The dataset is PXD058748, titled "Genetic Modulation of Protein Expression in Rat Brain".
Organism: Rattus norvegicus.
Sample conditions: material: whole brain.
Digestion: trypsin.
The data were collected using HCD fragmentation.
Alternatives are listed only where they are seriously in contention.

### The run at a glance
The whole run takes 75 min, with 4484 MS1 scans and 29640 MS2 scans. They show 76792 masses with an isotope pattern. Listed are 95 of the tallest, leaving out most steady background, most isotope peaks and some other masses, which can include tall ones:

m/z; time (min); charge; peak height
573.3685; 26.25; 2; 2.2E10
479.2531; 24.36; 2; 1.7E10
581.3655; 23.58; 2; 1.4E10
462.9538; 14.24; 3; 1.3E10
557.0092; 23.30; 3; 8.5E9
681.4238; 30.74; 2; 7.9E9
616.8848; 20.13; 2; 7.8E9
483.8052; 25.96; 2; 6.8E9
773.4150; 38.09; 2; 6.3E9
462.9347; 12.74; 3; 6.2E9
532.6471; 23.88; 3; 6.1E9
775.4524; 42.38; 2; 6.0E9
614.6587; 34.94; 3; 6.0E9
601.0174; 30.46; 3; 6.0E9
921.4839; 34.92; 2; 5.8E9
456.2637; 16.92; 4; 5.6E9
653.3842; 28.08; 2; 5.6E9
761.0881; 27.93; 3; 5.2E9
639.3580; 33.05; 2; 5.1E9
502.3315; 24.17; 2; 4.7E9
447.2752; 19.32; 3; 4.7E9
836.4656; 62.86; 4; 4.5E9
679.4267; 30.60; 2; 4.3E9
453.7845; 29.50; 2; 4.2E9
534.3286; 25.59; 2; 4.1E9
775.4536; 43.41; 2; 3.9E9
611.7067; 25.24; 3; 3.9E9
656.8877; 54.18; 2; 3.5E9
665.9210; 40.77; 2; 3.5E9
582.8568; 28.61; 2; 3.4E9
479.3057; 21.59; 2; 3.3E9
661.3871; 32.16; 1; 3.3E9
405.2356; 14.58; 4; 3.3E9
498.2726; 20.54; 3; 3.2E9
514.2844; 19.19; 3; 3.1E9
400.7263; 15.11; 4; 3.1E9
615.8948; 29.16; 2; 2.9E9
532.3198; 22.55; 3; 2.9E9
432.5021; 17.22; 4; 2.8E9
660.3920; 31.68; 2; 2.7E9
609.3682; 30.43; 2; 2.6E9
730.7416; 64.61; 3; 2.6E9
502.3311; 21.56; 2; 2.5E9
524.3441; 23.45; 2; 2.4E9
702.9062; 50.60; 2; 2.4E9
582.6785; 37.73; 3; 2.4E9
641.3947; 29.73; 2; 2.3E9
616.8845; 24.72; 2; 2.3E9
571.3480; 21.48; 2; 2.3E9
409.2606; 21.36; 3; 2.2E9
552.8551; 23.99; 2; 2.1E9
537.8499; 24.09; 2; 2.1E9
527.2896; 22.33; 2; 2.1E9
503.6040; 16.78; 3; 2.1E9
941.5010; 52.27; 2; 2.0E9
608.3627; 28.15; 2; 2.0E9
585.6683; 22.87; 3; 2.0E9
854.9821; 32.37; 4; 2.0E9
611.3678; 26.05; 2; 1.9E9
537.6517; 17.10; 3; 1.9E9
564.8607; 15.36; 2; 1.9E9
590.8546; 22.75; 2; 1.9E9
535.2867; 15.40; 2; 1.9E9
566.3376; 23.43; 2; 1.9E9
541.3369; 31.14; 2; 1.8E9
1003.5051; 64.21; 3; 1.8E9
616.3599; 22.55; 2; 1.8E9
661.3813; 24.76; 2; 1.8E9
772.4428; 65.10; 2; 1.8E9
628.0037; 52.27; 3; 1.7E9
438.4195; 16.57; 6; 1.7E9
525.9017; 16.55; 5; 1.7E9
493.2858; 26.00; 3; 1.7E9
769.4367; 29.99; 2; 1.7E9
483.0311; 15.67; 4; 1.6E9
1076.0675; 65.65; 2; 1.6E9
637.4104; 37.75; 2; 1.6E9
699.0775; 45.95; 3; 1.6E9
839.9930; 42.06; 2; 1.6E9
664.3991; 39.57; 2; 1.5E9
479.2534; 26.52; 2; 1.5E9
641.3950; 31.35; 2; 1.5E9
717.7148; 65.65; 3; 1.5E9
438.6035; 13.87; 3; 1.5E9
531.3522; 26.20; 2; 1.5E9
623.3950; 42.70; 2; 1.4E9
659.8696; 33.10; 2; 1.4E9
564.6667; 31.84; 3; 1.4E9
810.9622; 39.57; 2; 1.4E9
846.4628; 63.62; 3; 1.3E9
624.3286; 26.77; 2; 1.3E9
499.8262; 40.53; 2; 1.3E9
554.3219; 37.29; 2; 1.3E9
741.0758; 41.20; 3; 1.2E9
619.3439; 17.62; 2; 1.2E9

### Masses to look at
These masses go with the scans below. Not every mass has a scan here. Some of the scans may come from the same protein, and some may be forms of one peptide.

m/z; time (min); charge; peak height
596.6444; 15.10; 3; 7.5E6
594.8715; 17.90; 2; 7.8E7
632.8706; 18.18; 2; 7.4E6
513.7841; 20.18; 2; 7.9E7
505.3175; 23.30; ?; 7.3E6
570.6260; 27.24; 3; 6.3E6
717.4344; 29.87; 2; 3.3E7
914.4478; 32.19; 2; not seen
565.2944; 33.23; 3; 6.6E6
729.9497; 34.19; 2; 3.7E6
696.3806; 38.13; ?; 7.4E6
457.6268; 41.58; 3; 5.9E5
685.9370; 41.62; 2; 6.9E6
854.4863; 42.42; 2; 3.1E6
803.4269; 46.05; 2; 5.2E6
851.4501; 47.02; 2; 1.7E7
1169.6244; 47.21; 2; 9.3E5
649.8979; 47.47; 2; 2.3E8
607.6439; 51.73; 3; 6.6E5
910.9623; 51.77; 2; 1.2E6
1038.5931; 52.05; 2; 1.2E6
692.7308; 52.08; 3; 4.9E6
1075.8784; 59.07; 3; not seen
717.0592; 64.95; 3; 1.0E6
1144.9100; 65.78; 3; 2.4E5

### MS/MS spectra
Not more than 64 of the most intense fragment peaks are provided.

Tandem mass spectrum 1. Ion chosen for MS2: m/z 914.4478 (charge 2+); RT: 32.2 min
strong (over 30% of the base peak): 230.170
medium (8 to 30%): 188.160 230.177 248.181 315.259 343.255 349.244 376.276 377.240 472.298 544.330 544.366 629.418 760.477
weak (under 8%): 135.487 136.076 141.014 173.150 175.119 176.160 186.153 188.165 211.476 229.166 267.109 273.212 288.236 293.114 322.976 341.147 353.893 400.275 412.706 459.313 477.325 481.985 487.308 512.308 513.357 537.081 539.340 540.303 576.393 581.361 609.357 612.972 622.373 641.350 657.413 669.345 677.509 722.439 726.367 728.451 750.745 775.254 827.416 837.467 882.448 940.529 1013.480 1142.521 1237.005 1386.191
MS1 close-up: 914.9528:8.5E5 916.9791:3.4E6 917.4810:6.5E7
What each peak is: 376.276 -> y1 +K(tmt), 539.340 -> y2 +Y, 377.240 -> b1 +(tmt)-F, 540.303 -> b2 +Y, 669.345 -> b3 +E, 726.367 -> b4 +G, 827.416 -> b5 +T, 1013.480 -> b7 +AD, 1142.521 -> b8 +E, 622.373 -> y3-64, 349.244 -> a1, 512.308 -> a2, 641.350 -> a3, 882.448 -> precursor-64(2+), 136.076 -> imm Y, 230.170 -> whole tag
Putative peptide: (tmt)-FYEGTADEM(ox)YK(tmt) (0.99)

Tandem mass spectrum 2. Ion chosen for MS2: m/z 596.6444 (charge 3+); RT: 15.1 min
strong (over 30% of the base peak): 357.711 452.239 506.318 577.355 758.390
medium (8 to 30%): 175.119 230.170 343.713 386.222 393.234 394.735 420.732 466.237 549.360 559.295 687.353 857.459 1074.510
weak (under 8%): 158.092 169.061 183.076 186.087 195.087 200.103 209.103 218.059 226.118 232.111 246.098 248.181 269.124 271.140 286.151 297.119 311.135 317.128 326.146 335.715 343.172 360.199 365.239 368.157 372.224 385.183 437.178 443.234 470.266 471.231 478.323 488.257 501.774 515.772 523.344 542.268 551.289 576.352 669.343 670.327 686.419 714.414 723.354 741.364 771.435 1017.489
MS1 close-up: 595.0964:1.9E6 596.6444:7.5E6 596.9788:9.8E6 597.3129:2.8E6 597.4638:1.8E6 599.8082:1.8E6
What each peak is: 175.119 -> y1 +R, 360.199 -> y3 +GQ, 488.257 -> y4 +Q, 559.295 -> y5 +A, 687.353 -> y6 +Q, 758.390 -> y7 +A, 857.459 -> y8 +V, 1017.489 -> y9 +C(cam), 1074.510 -> y10 +G, 393.234 -> b1 +(tmt)-Y, 506.318 -> b2 +L, 577.355 -> b3 +A, 714.414 -> b4 +H, 357.711 -> b4(2+), 771.435 -> b5 +G, 386.222 -> b5(2+), 466.237 -> b6(2+) +C(cam), 515.772 -> b7(2+) +V, 551.289 -> b8(2+) +A, 158.092 -> y1-17, 286.151 -> y2-17, 343.172 -> y3-17, 471.231 -> y4-17, 542.268 -> y5-17, 670.327 -> y6-17, 741.364 -> y7-17, 365.239 -> a1, 478.323 -> a2, 549.360 -> a3, 686.419 -> a4, 186.087 -> internal QG, 195.087 -> internal HG, 200.103 -> internal AQ, 209.103 -> internal AH, 218.059 -> internal GC(cam), 271.140 -> internal AQA, 317.128 -> internal GC(cam)V, 385.183 -> internal QAQG, 230.170 -> whole tag
Putative peptide: (tmt)-YLAHGC(cam)VAQAQGQR (0.99)

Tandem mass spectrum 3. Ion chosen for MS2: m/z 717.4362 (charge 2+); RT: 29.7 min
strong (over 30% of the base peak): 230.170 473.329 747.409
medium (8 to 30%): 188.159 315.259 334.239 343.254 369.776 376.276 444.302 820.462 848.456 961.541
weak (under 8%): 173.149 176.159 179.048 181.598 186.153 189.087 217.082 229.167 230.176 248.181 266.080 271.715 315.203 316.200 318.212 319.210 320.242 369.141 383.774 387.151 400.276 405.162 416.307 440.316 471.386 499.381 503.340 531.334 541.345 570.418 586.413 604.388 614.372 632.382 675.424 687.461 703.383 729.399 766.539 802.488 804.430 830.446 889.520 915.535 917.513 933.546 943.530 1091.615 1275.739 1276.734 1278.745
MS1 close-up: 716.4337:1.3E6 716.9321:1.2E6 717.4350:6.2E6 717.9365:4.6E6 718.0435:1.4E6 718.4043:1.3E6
What each peak is: 376.276 -> y1 +K(tmt), 473.329 -> y2 +P, 586.413 -> y3 +L, 687.461 -> y4 +T, 802.488 -> y5 +D, 1091.615 -> y8 +TST, 343.254 -> b1 +(tmt)-L, 444.302 -> b2 +T, 531.334 -> b3 +S, 632.382 -> b4 +T, 747.409 -> b5 +D, 848.456 -> b6 +T, 961.541 -> b7 +L, 614.372 -> b4-18, 729.399 -> b5-18, 830.446 -> b6-18, 943.530 -> b7-18, 315.259 -> a1, 416.307 -> a2, 503.340 -> a3, 604.388 -> a4, 820.462 -> a6, 933.546 -> a7, 189.087 -> internal TS, 217.082 -> internal TD, 405.162 -> internal TSTD, 230.170 -> whole tag
Putative peptide: (tmt)-LTSTDTLPK(tmt) (0.99)

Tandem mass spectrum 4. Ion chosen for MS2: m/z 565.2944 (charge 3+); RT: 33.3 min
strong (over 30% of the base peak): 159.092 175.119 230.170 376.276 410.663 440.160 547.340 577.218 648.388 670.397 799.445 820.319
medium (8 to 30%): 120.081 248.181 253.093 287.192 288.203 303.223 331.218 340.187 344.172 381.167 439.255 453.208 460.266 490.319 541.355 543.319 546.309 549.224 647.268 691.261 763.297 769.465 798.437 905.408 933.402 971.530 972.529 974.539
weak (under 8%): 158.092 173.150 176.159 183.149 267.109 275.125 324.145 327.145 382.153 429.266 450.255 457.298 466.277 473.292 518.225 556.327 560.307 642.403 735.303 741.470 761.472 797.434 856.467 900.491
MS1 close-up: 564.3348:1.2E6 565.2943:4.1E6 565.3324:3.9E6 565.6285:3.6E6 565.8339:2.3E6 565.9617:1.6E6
What each peak is: 376.276 -> y1 +K(tmt), 490.319 -> y2 +N, 547.340 -> y3 +G, 648.388 -> y4 +T, 761.472 -> y5 +I, 440.160 -> b3 +(ac)-MEH, 577.218 -> b4 +H, 763.297 -> b5 +W, 382.153 -> b5(2+), 820.319 -> b6 +G, 410.663 -> b6(2+), 933.402 -> b7 +L, 473.292 -> y2-17, 429.266 -> y6-17(2+), 549.224 -> a4, 735.303 -> a5, 905.408 -> a7, 381.167 -> internal HWG, 518.225 -> internal HHWG, 159.092 -> imm W, 230.170 -> whole tag
Putative peptide: (ac)-MEHHWGLITGNK(tmt) (0.99)

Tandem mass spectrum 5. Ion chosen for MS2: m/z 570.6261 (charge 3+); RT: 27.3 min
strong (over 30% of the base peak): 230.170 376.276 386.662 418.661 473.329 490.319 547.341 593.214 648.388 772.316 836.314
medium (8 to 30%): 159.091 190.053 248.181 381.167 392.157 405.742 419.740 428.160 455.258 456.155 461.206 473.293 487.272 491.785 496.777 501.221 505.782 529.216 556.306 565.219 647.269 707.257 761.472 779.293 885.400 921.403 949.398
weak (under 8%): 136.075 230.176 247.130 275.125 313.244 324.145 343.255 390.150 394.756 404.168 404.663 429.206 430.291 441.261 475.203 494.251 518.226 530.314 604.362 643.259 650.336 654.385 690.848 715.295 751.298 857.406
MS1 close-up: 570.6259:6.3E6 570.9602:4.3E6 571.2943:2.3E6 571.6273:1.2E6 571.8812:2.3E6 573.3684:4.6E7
Relative to scan 4, the neutral mass is about 16.00 Da heavier. Shared peaks include that scan's y1, y2, y3, y4 and y5. Moved by the same mass, divided by the ion's charge: scan 4's b3 to 456.155, b4 to 593.214, b5 to 779.293, b5(2+) to 390.150, b6 to 836.314.
What each peak is: 376.276 -> y1 +K(tmt), 490.319 -> y2 +N, 547.341 -> y3 +G, 648.388 -> y4 +T, 761.472 -> y5 +I, 190.053 -> b1 +(ac)-M(ox), 456.155 -> b3 +EH, 593.214 -> b4 +H, 779.293 -> b5 +W, 390.150 -> b5(2+), 836.314 -> b6 +G, 418.661 -> b6(2+), 949.398 -> b7 +L, 475.203 -> b7(2+), 473.293 -> y2-17, 530.314 -> y3-17, 392.157 -> b3-64, 529.216 -> b4-64, 715.295 -> b5-64, 772.316 -> b6-64, 885.400 -> b7-64, 428.160 -> a3, 565.219 -> a4, 751.298 -> a5, 921.403 -> a7, 247.130 -> internal HH-28, 275.125 -> internal HH, 324.145 -> internal HW, 381.167 -> internal HWG, 404.168 -> internal EHH, 461.206 -> internal HHW, 494.251 -> internal HWGL, 518.226 -> internal HHWG, 159.091 -> imm W, 230.170 -> whole tag
Putative peptide: (ac)-M(ox)EHHWGLITGNK(tmt) (0.99)

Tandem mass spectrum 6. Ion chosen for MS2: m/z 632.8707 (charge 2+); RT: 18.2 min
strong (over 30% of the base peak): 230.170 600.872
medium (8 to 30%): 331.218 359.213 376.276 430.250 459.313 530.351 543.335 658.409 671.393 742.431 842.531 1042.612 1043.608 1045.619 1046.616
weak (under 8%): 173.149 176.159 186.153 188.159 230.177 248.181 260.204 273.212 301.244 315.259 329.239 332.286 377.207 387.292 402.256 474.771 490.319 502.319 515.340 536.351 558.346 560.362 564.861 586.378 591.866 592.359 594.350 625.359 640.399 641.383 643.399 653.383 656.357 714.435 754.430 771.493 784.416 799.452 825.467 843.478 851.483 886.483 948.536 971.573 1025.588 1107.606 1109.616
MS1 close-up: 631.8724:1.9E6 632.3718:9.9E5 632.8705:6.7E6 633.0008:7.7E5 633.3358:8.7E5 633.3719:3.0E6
What each peak is: 376.276 -> y1 +K(tmt), 594.350 -> y3 +AM(ox), 359.213 -> b1 +(tmt)-E, 430.250 -> b2 +A, 543.335 -> b3 +L, 671.393 -> b4 +Q, 742.431 -> b5 +A, 459.313 -> y2-64, 530.351 -> y3-64, 658.409 -> y4-64, 771.493 -> y5-64, 842.531 -> y6-64, 653.383 -> b4-18, 825.467 -> b6-64, 331.218 -> a1, 402.256 -> a2, 515.340 -> a3, 643.399 -> a4, 714.435 -> a5, 600.872 -> precursor-64(2+), 230.170 -> whole tag
Putative peptide: (tmt)-EALQAM(ox)K(tmt) (0.99)

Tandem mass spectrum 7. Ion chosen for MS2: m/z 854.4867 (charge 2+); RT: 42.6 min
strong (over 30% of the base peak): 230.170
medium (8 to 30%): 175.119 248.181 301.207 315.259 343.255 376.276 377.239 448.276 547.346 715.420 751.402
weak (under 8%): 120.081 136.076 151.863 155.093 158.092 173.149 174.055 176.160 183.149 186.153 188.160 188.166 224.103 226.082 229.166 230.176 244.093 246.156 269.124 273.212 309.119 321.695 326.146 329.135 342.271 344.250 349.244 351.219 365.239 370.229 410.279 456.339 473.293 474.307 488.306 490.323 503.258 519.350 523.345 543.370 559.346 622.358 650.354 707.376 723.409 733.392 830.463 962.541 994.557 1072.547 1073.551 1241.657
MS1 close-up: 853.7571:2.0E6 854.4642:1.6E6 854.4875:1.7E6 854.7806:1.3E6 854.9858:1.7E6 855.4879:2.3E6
What each peak is: 376.276 -> y1 +K(tmt), 523.345 -> y2 +F, 343.255 -> b1 +(tmt)-I, 456.339 -> b2 +I, 543.370 -> b3 +S, 715.420 -> b5 +GD, 1072.547 -> b8 +NEN, 315.259 -> a1, 120.081 -> imm F, 230.170 -> whole tag
Putative peptide: (tmt)-IISGDNENLFK(tmt) (0.99)

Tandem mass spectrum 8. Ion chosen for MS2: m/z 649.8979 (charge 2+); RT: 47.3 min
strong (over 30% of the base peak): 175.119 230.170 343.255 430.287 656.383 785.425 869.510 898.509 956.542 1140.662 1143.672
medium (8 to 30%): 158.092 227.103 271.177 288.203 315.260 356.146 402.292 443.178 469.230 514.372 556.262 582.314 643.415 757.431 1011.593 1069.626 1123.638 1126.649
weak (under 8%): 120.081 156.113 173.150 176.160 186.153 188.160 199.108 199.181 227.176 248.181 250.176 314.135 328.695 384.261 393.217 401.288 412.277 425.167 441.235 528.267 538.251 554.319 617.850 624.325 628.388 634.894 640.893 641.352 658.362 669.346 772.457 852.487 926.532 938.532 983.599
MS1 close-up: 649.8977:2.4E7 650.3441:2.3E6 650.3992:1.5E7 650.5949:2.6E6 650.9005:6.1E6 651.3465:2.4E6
What each peak is: 175.119 -> y1 +R, 288.203 -> y2 +L, 401.288 -> y3 +L, 514.372 -> y4 +L, 643.415 -> y5 +E, 772.457 -> y6 +E, 869.510 -> y7 +P, 956.542 -> y8 +S, 343.255 -> b1 +(tmt)-L, 430.287 -> b2 +S, 656.383 -> b4 +PE, 785.425 -> b5 +E, 898.509 -> b6 +L, 1011.593 -> b7 +L, 158.092 -> y1-17, 271.177 -> y2-17, 384.261 -> y3-17, 852.487 -> y7-17, 938.532 -> y8-18, 412.277 -> b2-18, 315.260 -> a1, 402.292 -> a2, 628.388 -> a4, 757.431 -> a5, 983.599 -> a7, 640.893 -> precursor-18(2+), 199.108 -> internal PE-28, 199.181 -> internal LL-28, 227.103 -> internal PE, 227.176 -> internal LL, 314.135 -> internal SPE, 356.146 -> internal PEE, 443.178 -> internal SPEE, 469.230 -> internal PEEL, 582.314 -> internal PEELL, 230.170 -> whole tag
Putative peptide: (tmt)-LSPEELLLR (0.99)

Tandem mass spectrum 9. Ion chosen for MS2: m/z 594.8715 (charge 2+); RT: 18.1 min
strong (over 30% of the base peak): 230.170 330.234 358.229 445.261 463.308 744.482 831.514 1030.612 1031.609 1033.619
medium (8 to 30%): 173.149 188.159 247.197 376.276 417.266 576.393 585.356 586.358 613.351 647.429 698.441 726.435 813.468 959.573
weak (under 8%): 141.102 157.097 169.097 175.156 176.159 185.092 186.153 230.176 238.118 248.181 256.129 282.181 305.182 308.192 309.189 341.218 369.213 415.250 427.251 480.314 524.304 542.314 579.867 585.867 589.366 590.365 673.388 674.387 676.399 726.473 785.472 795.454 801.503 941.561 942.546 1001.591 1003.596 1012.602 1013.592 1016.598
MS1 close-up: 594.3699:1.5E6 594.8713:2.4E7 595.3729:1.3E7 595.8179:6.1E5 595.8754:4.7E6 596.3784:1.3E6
What each peak is: 376.276 -> y1 +K(tmt), 463.308 -> y2 +S, 576.393 -> y3 +L, 647.429 -> y4 +A, 744.482 -> y5 +P, 831.514 -> y6 +S, 358.229 -> b1 +(tmt)-Q, 445.261 -> b2 +S, 542.314 -> b3 +P, 613.351 -> b4 +A, 726.435 -> b5 +L, 813.468 -> b6 +S, 726.473 -> y5-18, 427.251 -> b2-18, 524.304 -> b3-18, 795.454 -> b6-18, 330.234 -> a1, 417.266 -> a2, 585.356 -> a4, 698.441 -> a5, 785.472 -> a6, 585.867 -> precursor-18(2+), 586.358 -> precursor-17(2+), 141.102 -> internal PA-28, 157.097 -> internal SP-28, 169.097 -> internal PA, 185.092 -> internal SP, 238.118 -> internal SPA-18, 256.129 -> internal SPA, 282.181 -> internal PAL, 369.213 -> internal SPAL, 230.170 -> whole tag
Putative peptide: (tmt)-QSPALSK(tmt) (0.99)

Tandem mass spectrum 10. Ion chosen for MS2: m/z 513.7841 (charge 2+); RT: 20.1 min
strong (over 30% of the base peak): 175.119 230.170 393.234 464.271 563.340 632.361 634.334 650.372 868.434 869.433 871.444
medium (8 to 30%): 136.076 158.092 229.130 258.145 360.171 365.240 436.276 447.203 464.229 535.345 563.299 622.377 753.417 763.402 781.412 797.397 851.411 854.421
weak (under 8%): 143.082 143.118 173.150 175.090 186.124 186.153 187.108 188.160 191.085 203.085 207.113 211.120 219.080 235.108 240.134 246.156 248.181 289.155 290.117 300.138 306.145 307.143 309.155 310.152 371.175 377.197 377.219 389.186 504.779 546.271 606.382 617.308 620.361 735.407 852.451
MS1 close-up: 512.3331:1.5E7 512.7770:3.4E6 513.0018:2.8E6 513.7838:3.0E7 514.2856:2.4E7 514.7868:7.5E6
What each peak is: 175.119 -> y1 +R, 246.156 -> y2 +A, 377.197 -> y3 +M, 464.229 -> y4 +S, 563.299 -> y5 +V, 634.334 -> y6 +A, 393.234 -> b1 +(tmt)-Y, 464.271 -> b2 +A, 563.340 -> b3 +V, 650.372 -> b4 +S, 781.412 -> b5 +M, 852.451 -> b6 +A, 158.092 -> y1-17, 229.130 -> y2-17, 360.171 -> y3-17, 447.203 -> y4-17, 546.271 -> y5-17, 617.308 -> y6-17, 309.155 -> y6-17(2+), 632.361 -> b4-18, 763.402 -> b5-18, 365.240 -> a1, 436.276 -> a2, 535.345 -> a3, 622.377 -> a4, 753.417 -> a5, 504.779 -> precursor-18(2+), 175.090 -> internal MA-28, 187.108 -> internal VS, 191.085 -> internal SM-28, 203.085 -> internal MA, 219.080 -> internal SM, 240.134 -> internal AVS-18, 258.145 -> internal AVS, 290.117 -> internal SMA, 389.186 -> internal AVSM, 136.076 -> imm Y, 230.170 -> whole tag
Putative peptide: (tmt)-YAVSMAR (0.99)

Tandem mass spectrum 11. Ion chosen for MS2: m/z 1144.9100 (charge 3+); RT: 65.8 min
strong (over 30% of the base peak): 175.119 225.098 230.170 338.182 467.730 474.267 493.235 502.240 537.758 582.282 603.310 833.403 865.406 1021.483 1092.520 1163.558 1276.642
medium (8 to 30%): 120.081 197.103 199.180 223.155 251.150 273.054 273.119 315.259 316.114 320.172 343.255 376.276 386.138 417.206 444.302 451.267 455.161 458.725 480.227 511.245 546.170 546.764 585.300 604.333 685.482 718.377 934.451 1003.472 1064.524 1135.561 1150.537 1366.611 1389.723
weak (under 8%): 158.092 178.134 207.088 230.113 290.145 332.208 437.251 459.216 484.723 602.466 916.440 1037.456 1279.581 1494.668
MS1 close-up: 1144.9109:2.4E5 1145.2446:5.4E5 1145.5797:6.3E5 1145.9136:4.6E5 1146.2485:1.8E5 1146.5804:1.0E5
What each peak is: 175.119 -> y1 +R, 290.145 -> y2 +D, 474.267 -> y4 +AL, 603.310 -> y5 +E, 865.406 -> y7 +FD, 1037.456 -> y9 +GD, 1150.537 -> y10 +I, 1279.581 -> y11 +E, 1366.611 -> y12 +S, 1494.668 -> y13 +Q, 343.255 -> b1 +(tmt)-L, 444.302 -> b2 +T, 604.333 -> b3 +C(cam), 718.377 -> b4 +N, 833.403 -> b5 +D, 934.451 -> b6 +T, 1021.483 -> b7 +S, 1092.520 -> b8 +A, 1163.558 -> b9 +A, 1276.642 -> b10 +L, 1389.723 -> b11 +L, 158.092 -> y1-17, 273.119 -> y2-17, 585.300 -> y5-18, 916.440 -> b6-18, 1003.472 -> b7-18, 315.259 -> a1, 1064.524 -> a8, 1135.561 -> a9, 197.103 -> internal SH-28, 207.088 -> internal SH-18, 223.155 -> internal HI-28, 225.098 -> internal SH, 230.113 -> internal SAA, 251.150 -> internal HI, 316.114 -> internal DEA, 320.172 -> internal ISH-18, 338.182 -> internal ISH, 437.251 -> internal SHIV, 451.267 -> internal LISH, 120.081 -> imm F, 230.170 -> whole tag
Putative peptide: (tmt)-LTC(cam)NDTSAALLISHIVQSEIGDFDEALDR (0.99)

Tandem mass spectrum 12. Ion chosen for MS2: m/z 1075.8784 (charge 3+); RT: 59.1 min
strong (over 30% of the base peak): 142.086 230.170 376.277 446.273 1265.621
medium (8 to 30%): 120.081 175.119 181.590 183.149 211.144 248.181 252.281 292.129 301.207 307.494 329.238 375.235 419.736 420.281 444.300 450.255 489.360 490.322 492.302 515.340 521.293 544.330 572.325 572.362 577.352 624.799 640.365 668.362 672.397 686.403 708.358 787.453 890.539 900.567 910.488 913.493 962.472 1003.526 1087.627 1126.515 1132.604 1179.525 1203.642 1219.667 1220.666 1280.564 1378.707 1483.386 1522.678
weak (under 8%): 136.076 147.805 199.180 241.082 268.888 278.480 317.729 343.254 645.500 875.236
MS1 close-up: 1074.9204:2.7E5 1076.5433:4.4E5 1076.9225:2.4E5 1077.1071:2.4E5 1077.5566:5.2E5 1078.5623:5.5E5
What each peak is: 175.119 -> y1 +R, 375.235 -> y3 +VT, 446.273 -> y4 +A, 962.472 -> y9, 1179.525 -> y11 +GC(cam), 1280.564 -> y12 +T, 1522.678 -> y16, 444.300 -> b2 +(tmt)-TL, 572.362 -> b3 +Q, 686.403 -> b4 +N, 787.453 -> b5 +T, 1003.526 -> b7 +SE, 1265.621 -> b9 +FD, 1378.707 -> b10 +I, 120.081 -> imm F, 230.170 -> whole tag
Putative peptide: (tmt)-TLQNTSEFDILVIGGGATGC(cam)GC(cam)ALDAVTR (0.98)

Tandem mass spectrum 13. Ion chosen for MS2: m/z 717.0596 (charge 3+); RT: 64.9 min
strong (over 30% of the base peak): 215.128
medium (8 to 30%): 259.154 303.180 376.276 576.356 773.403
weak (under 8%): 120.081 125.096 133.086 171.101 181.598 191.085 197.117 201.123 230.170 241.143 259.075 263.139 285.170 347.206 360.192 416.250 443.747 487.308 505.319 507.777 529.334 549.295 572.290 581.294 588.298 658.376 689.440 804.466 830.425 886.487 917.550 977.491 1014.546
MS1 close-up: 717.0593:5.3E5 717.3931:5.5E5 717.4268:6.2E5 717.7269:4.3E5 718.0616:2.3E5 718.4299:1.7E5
What each peak is: 376.276 -> y1 +K(tmt), 505.319 -> y2 +E, 576.356 -> y3 +A, 689.440 -> y4 +L, 804.466 -> y5 +D, 917.550 -> y6 +I, 416.250 -> b1 +(tmt)-W, 529.334 -> b2 +L, 658.376 -> b3 +E, 773.403 -> b4 +D, 886.487 -> b5 +I, 1014.546 -> b6 +Q, 487.308 -> y2-18, 230.170 -> whole tag
Putative peptide: (tmt)-WLEDIQM(ox)AIDLAEK(tmt) (0.99)

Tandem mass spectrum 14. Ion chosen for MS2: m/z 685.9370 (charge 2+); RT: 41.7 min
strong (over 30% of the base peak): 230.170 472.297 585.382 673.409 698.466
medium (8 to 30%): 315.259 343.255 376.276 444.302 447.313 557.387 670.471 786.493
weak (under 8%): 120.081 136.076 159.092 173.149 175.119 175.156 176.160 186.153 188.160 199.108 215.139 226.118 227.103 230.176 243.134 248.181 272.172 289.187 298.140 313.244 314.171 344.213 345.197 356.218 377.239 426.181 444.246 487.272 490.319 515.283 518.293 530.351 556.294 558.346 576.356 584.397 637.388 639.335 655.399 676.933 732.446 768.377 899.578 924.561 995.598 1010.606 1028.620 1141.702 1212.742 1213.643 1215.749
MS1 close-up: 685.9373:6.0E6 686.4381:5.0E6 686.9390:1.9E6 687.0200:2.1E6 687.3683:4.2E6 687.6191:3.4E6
What each peak is: 376.276 -> y1 +K(tmt), 447.313 -> y2 +A, 576.356 -> y3 +E, 673.409 -> y4 +P, 786.493 -> y5 +I, 899.578 -> y6 +L, 1028.620 -> y7 +E, 343.255 -> b1 +(tmt)-L, 472.297 -> b2 +E, 585.382 -> b3 +L, 698.466 -> b4 +I, 924.561 -> b6 +PE, 995.598 -> b7 +A, 558.346 -> y3-18, 655.399 -> y4-18, 1010.606 -> y7-18, 315.259 -> a1, 444.302 -> a2, 557.387 -> a3, 670.471 -> a4, 676.933 -> precursor-18(2+), 199.108 -> internal PE-28, 215.139 -> internal EL-28, 227.103 -> internal PE, 243.134 -> internal EL, 298.140 -> internal PEA, 356.218 -> internal ELI, 230.170 -> whole tag
Putative peptide: (tmt)-LELIPEAK(tmt) (0.99)

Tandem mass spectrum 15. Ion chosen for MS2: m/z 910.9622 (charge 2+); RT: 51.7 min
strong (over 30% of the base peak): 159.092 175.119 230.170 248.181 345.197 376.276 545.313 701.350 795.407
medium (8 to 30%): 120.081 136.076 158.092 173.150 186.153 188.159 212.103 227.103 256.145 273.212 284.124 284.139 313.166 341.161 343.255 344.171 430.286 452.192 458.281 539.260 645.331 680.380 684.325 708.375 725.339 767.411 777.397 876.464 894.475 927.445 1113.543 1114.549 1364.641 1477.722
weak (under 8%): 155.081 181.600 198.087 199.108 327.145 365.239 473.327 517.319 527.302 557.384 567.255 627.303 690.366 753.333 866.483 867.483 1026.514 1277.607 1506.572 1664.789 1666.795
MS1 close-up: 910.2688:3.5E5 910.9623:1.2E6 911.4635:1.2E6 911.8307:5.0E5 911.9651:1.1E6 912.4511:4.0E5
What each peak is: 175.119 -> y1 +R, 701.350 -> y5, 927.445 -> y7 +PE, 1026.514 -> y8 +V, 1113.543 -> y9 +S, 345.197 -> b1 +(tmt)-D, 458.281 -> b2 +L, 545.313 -> b3 +S, 708.375 -> b4 +Y, 795.407 -> b5 +S, 894.475 -> b6 +V, 158.092 -> y1-17, 344.171 -> y2-17, 627.303 -> y4-17, 684.325 -> y5-17, 527.302 -> b3-18, 690.366 -> b4-18, 777.397 -> b5-18, 876.464 -> b6-18, 430.286 -> a2, 517.319 -> a3, 680.380 -> a4, 767.411 -> a5, 866.483 -> a6, 155.081 -> internal GP, 199.108 -> internal PE-28, 227.103 -> internal PE, 256.145 -> internal PW-28, 284.124 -> internal PEG, 284.139 -> internal PW, 341.161 -> internal GPW, 567.255 -> internal PEGPW, 753.333 -> internal PEGPWW, 136.076 -> imm Y, 159.092 -> imm W, 230.170 -> whole tag, 1114.549 -> y9 isotope
Putative peptide: (tmt)-DLSYSVPEGPWWR (0.99)

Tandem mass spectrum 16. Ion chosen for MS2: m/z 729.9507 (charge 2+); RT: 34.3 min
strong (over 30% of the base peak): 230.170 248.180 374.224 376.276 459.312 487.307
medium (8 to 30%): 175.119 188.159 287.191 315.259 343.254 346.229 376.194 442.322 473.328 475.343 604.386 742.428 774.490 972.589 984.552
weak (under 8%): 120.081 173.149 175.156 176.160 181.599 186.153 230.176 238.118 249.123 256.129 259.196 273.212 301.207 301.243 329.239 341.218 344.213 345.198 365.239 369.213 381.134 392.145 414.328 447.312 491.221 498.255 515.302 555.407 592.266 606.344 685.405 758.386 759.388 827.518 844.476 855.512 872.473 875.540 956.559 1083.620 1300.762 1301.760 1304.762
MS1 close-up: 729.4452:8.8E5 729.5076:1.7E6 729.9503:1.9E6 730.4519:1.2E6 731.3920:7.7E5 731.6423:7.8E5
What each peak is: 376.276 -> y1 +K(tmt), 475.343 -> y2 +V, 604.386 -> y3 +E, 774.490 -> y5 +GI, 875.540 -> y6 +T, 972.589 -> y7 +P, 287.191 -> b1 +(tmt)-G, 374.224 -> b2 +S, 487.307 -> b3 +L, 685.405 -> b5 +PT, 742.428 -> b6 +G, 855.512 -> b7 +I, 984.552 -> b8 +E, 1083.620 -> b9 +V, 259.196 -> a1, 346.229 -> a2, 459.312 -> a3, 827.518 -> a7, 956.559 -> a8, 238.118 -> internal PTG-18, 256.129 -> internal PTG, 369.213 -> internal LPTG, 498.255 -> internal PTGIE, 230.170 -> whole tag
Putative peptide: (tmt)-GSLPTGIEVK(tmt) (0.99)

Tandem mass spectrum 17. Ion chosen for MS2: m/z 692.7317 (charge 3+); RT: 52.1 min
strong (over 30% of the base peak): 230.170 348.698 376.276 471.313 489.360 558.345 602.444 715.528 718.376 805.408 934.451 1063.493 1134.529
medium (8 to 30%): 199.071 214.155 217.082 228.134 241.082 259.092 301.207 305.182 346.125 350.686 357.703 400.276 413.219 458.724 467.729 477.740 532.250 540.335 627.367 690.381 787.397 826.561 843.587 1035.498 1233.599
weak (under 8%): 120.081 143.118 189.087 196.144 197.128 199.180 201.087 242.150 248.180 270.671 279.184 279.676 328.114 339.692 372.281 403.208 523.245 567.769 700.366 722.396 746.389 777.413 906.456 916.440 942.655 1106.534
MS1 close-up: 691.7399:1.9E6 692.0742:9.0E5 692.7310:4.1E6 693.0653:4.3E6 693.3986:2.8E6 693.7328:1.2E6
What each peak is: 376.276 -> y1 +K(tmt), 489.360 -> y2 +L, 602.444 -> y3 +L, 715.528 -> y4 +I, 843.587 -> y5 +Q, 942.655 -> y6 +V, 301.207 -> b1 +(tmt)-A, 400.276 -> b2 +V, 471.313 -> b3 +A, 558.345 -> b4 +S, 718.376 -> b5 +C(cam), 805.408 -> b6 +S, 934.451 -> b7 +E, 1063.493 -> b8 +E, 1134.529 -> b9 +A, 1233.599 -> b10 +V, 826.561 -> y5-17, 540.335 -> b4-18, 700.366 -> b5-18, 787.397 -> b6-18, 916.440 -> b7-18, 372.281 -> a2, 690.381 -> a5, 777.413 -> a6, 906.456 -> a7, 1035.498 -> a8, 1106.534 -> a9, 189.087 -> internal SE-28, 199.071 -> internal SE-18, 201.087 -> internal EA, 214.155 -> internal QI-28, 217.082 -> internal SE, 228.134 -> internal VQ, 241.082 -> internal EE-18, 242.150 -> internal QI, 259.092 -> internal EE, 328.114 -> internal SEE-18, 346.125 -> internal SEE, 230.170 -> whole tag
Putative peptide: (tmt)-AVASC(cam)SEEAVQILLK(tmt) (0.99)

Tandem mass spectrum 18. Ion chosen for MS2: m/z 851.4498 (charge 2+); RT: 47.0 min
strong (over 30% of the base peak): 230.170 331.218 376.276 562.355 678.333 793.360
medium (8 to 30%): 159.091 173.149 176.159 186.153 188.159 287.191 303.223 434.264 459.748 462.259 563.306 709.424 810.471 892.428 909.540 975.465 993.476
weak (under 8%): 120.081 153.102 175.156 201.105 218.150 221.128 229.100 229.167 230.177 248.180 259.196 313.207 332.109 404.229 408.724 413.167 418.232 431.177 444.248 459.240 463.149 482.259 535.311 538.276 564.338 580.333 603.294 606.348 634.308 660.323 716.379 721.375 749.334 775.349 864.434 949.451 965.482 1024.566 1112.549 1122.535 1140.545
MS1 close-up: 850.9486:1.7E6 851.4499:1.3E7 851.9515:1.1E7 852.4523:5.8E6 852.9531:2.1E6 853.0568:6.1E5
What each peak is: 376.276 -> y1 +K(tmt), 562.355 -> y2 +W, 709.424 -> y3 +F, 331.218 -> b1 +(tmt)-T, 993.476 -> b7, 1140.545 -> b8 +F, 975.465 -> b7-18, 1122.535 -> b8-18, 303.223 -> a1, 965.482 -> a7, 1112.549 -> a8, 463.149 -> internal SMED, 120.081 -> imm F, 159.091 -> imm W, 230.170 -> whole tag
Putative peptide: (tmt)-TLSSMEDFWK(tmt) (0.60); something unlisted (0.40)

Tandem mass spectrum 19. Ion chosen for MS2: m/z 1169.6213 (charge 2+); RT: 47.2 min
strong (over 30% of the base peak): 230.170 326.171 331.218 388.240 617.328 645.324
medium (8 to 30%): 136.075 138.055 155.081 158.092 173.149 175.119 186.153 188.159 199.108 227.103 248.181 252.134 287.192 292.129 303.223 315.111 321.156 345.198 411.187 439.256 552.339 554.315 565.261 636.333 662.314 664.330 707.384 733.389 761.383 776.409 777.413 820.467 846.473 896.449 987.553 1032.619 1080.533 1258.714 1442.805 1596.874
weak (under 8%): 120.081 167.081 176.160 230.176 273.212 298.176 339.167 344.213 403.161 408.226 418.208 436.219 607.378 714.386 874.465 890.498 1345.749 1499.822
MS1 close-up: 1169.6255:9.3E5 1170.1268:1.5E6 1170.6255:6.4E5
What each peak is: 175.119 -> y1 +R, 707.384 -> y5, 820.467 -> y6 +I, 1032.619 -> y8 +VI, 1258.714 -> y10 +PE, 1345.749 -> y11 +S, 1442.805 -> y12 +P, 1499.822 -> y13 +G, 1596.874 -> y14 +P, 331.218 -> b1 +(tmt)-T, 388.240 -> b2 +G, 645.324 -> b4 +PC(cam), 896.449 -> b7 +PPG, 1080.533 -> b9 +PS, 158.092 -> y1-17, 303.223 -> a1, 617.328 -> a4, 252.134 -> internal PPG, 315.111 -> internal GPC(cam), 326.171 -> internal PEV, 339.167 -> internal PGPS, 411.187 -> internal PSPE, 436.219 -> internal PPGPS, 439.256 -> internal PEVI, 552.339 -> internal PEVII, 565.261 -> internal PGPSPE, 136.075 -> imm Y, 230.170 -> whole tag
Putative peptide: (tmt)-TGPC(cam)PPGPSPEVIIYQQLR (0.99)

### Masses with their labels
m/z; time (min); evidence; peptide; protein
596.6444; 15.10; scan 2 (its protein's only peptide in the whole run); (tmt)-YLAHGC(cam)VAQAQGQR; Disp2 (rests on one peptide)
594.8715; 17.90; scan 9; (tmt)-QSPALSK(tmt); Farp1
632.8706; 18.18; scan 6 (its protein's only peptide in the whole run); (tmt)-EALQAM(ox)K(tmt); Prex2 (rests on one peptide)
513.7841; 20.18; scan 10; (tmt)-YAVSMAR; Pls3
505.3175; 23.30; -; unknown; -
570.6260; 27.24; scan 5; (ac)-M(ox)EHHWGLITGNK(tmt); Vwa5a
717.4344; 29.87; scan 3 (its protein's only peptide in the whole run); (tmt)-LTSTDTLPK(tmt); Epb41 (rests on one peptide)
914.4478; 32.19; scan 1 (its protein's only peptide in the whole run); (tmt)-FYEGTADEM(ox)YK(tmt); Hagh (rests on one peptide)
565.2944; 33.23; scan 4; (ac)-MEHHWGLITGNK(tmt); Vwa5a
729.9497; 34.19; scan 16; (tmt)-GSLPTGIEVK(tmt); Fat1
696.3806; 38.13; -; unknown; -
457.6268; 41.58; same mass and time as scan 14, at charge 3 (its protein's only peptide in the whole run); (tmt)-LELIPEAK(tmt); Lrrc8d (rests on one peptide)
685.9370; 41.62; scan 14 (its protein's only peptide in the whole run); (tmt)-LELIPEAK(tmt); Lrrc8d (rests on one peptide)
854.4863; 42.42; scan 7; (tmt)-IISGDNENLFK(tmt); Fat1
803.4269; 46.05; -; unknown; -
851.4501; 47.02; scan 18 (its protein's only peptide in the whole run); (tmt)-TLSSMEDFWK(tmt) (uncertain); Pkd2, if the peptide is right (rests on one peptide)
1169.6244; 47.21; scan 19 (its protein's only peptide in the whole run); (tmt)-TGPC(cam)PPGPSPEVIIYQQLR; Ptgr1 (rests on one peptide)
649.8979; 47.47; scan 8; (tmt)-LSPEELLLR; Pls3
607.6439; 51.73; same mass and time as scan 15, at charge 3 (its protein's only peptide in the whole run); (tmt)-DLSYSVPEGPWWR; Abcg1 (rests on one peptide)
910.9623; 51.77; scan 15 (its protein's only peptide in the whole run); (tmt)-DLSYSVPEGPWWR; Abcg1 (rests on one peptide)
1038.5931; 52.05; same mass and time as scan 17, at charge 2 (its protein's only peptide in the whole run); (tmt)-AVASC(cam)SEEAVQILLK(tmt); Ankrd28 (rests on one peptide)
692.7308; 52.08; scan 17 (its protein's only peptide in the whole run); (tmt)-AVASC(cam)SEEAVQILLK(tmt); Ankrd28 (rests on one peptide)
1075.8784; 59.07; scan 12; (tmt)-TLQNTSEFDILVIGGGATGC(cam)GC(cam)ALDAVTR; Gpd2
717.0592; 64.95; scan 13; (tmt)-WLEDIQM(ox)AIDLAEK(tmt); Farp1
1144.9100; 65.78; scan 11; (tmt)-LTC(cam)NDTSAALLISHIVQSEIGDFDEALDR; Farp1

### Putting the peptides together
- Scans 7 and 16: 2 peptides of FAT atypical cadherin 1 (Fat1, A0A8I6AQL3). These scans cover residues 75-85 and 719-728 of its 4644 residues.
- Scans 8 and 10: 2 peptides of Plastin-3 (Pls3, Q63598). These scans cover residues 267-275 and 588-594 of its 630 residues.
- Scans 9, 11 and 13: 3 peptides of FERM, ARHGEF and pleckstrin domain-containing protein 1 (Farp1, F1LYQ8). These scans cover residues 149-177, 426-432 and 851-864 of its 1049 residues.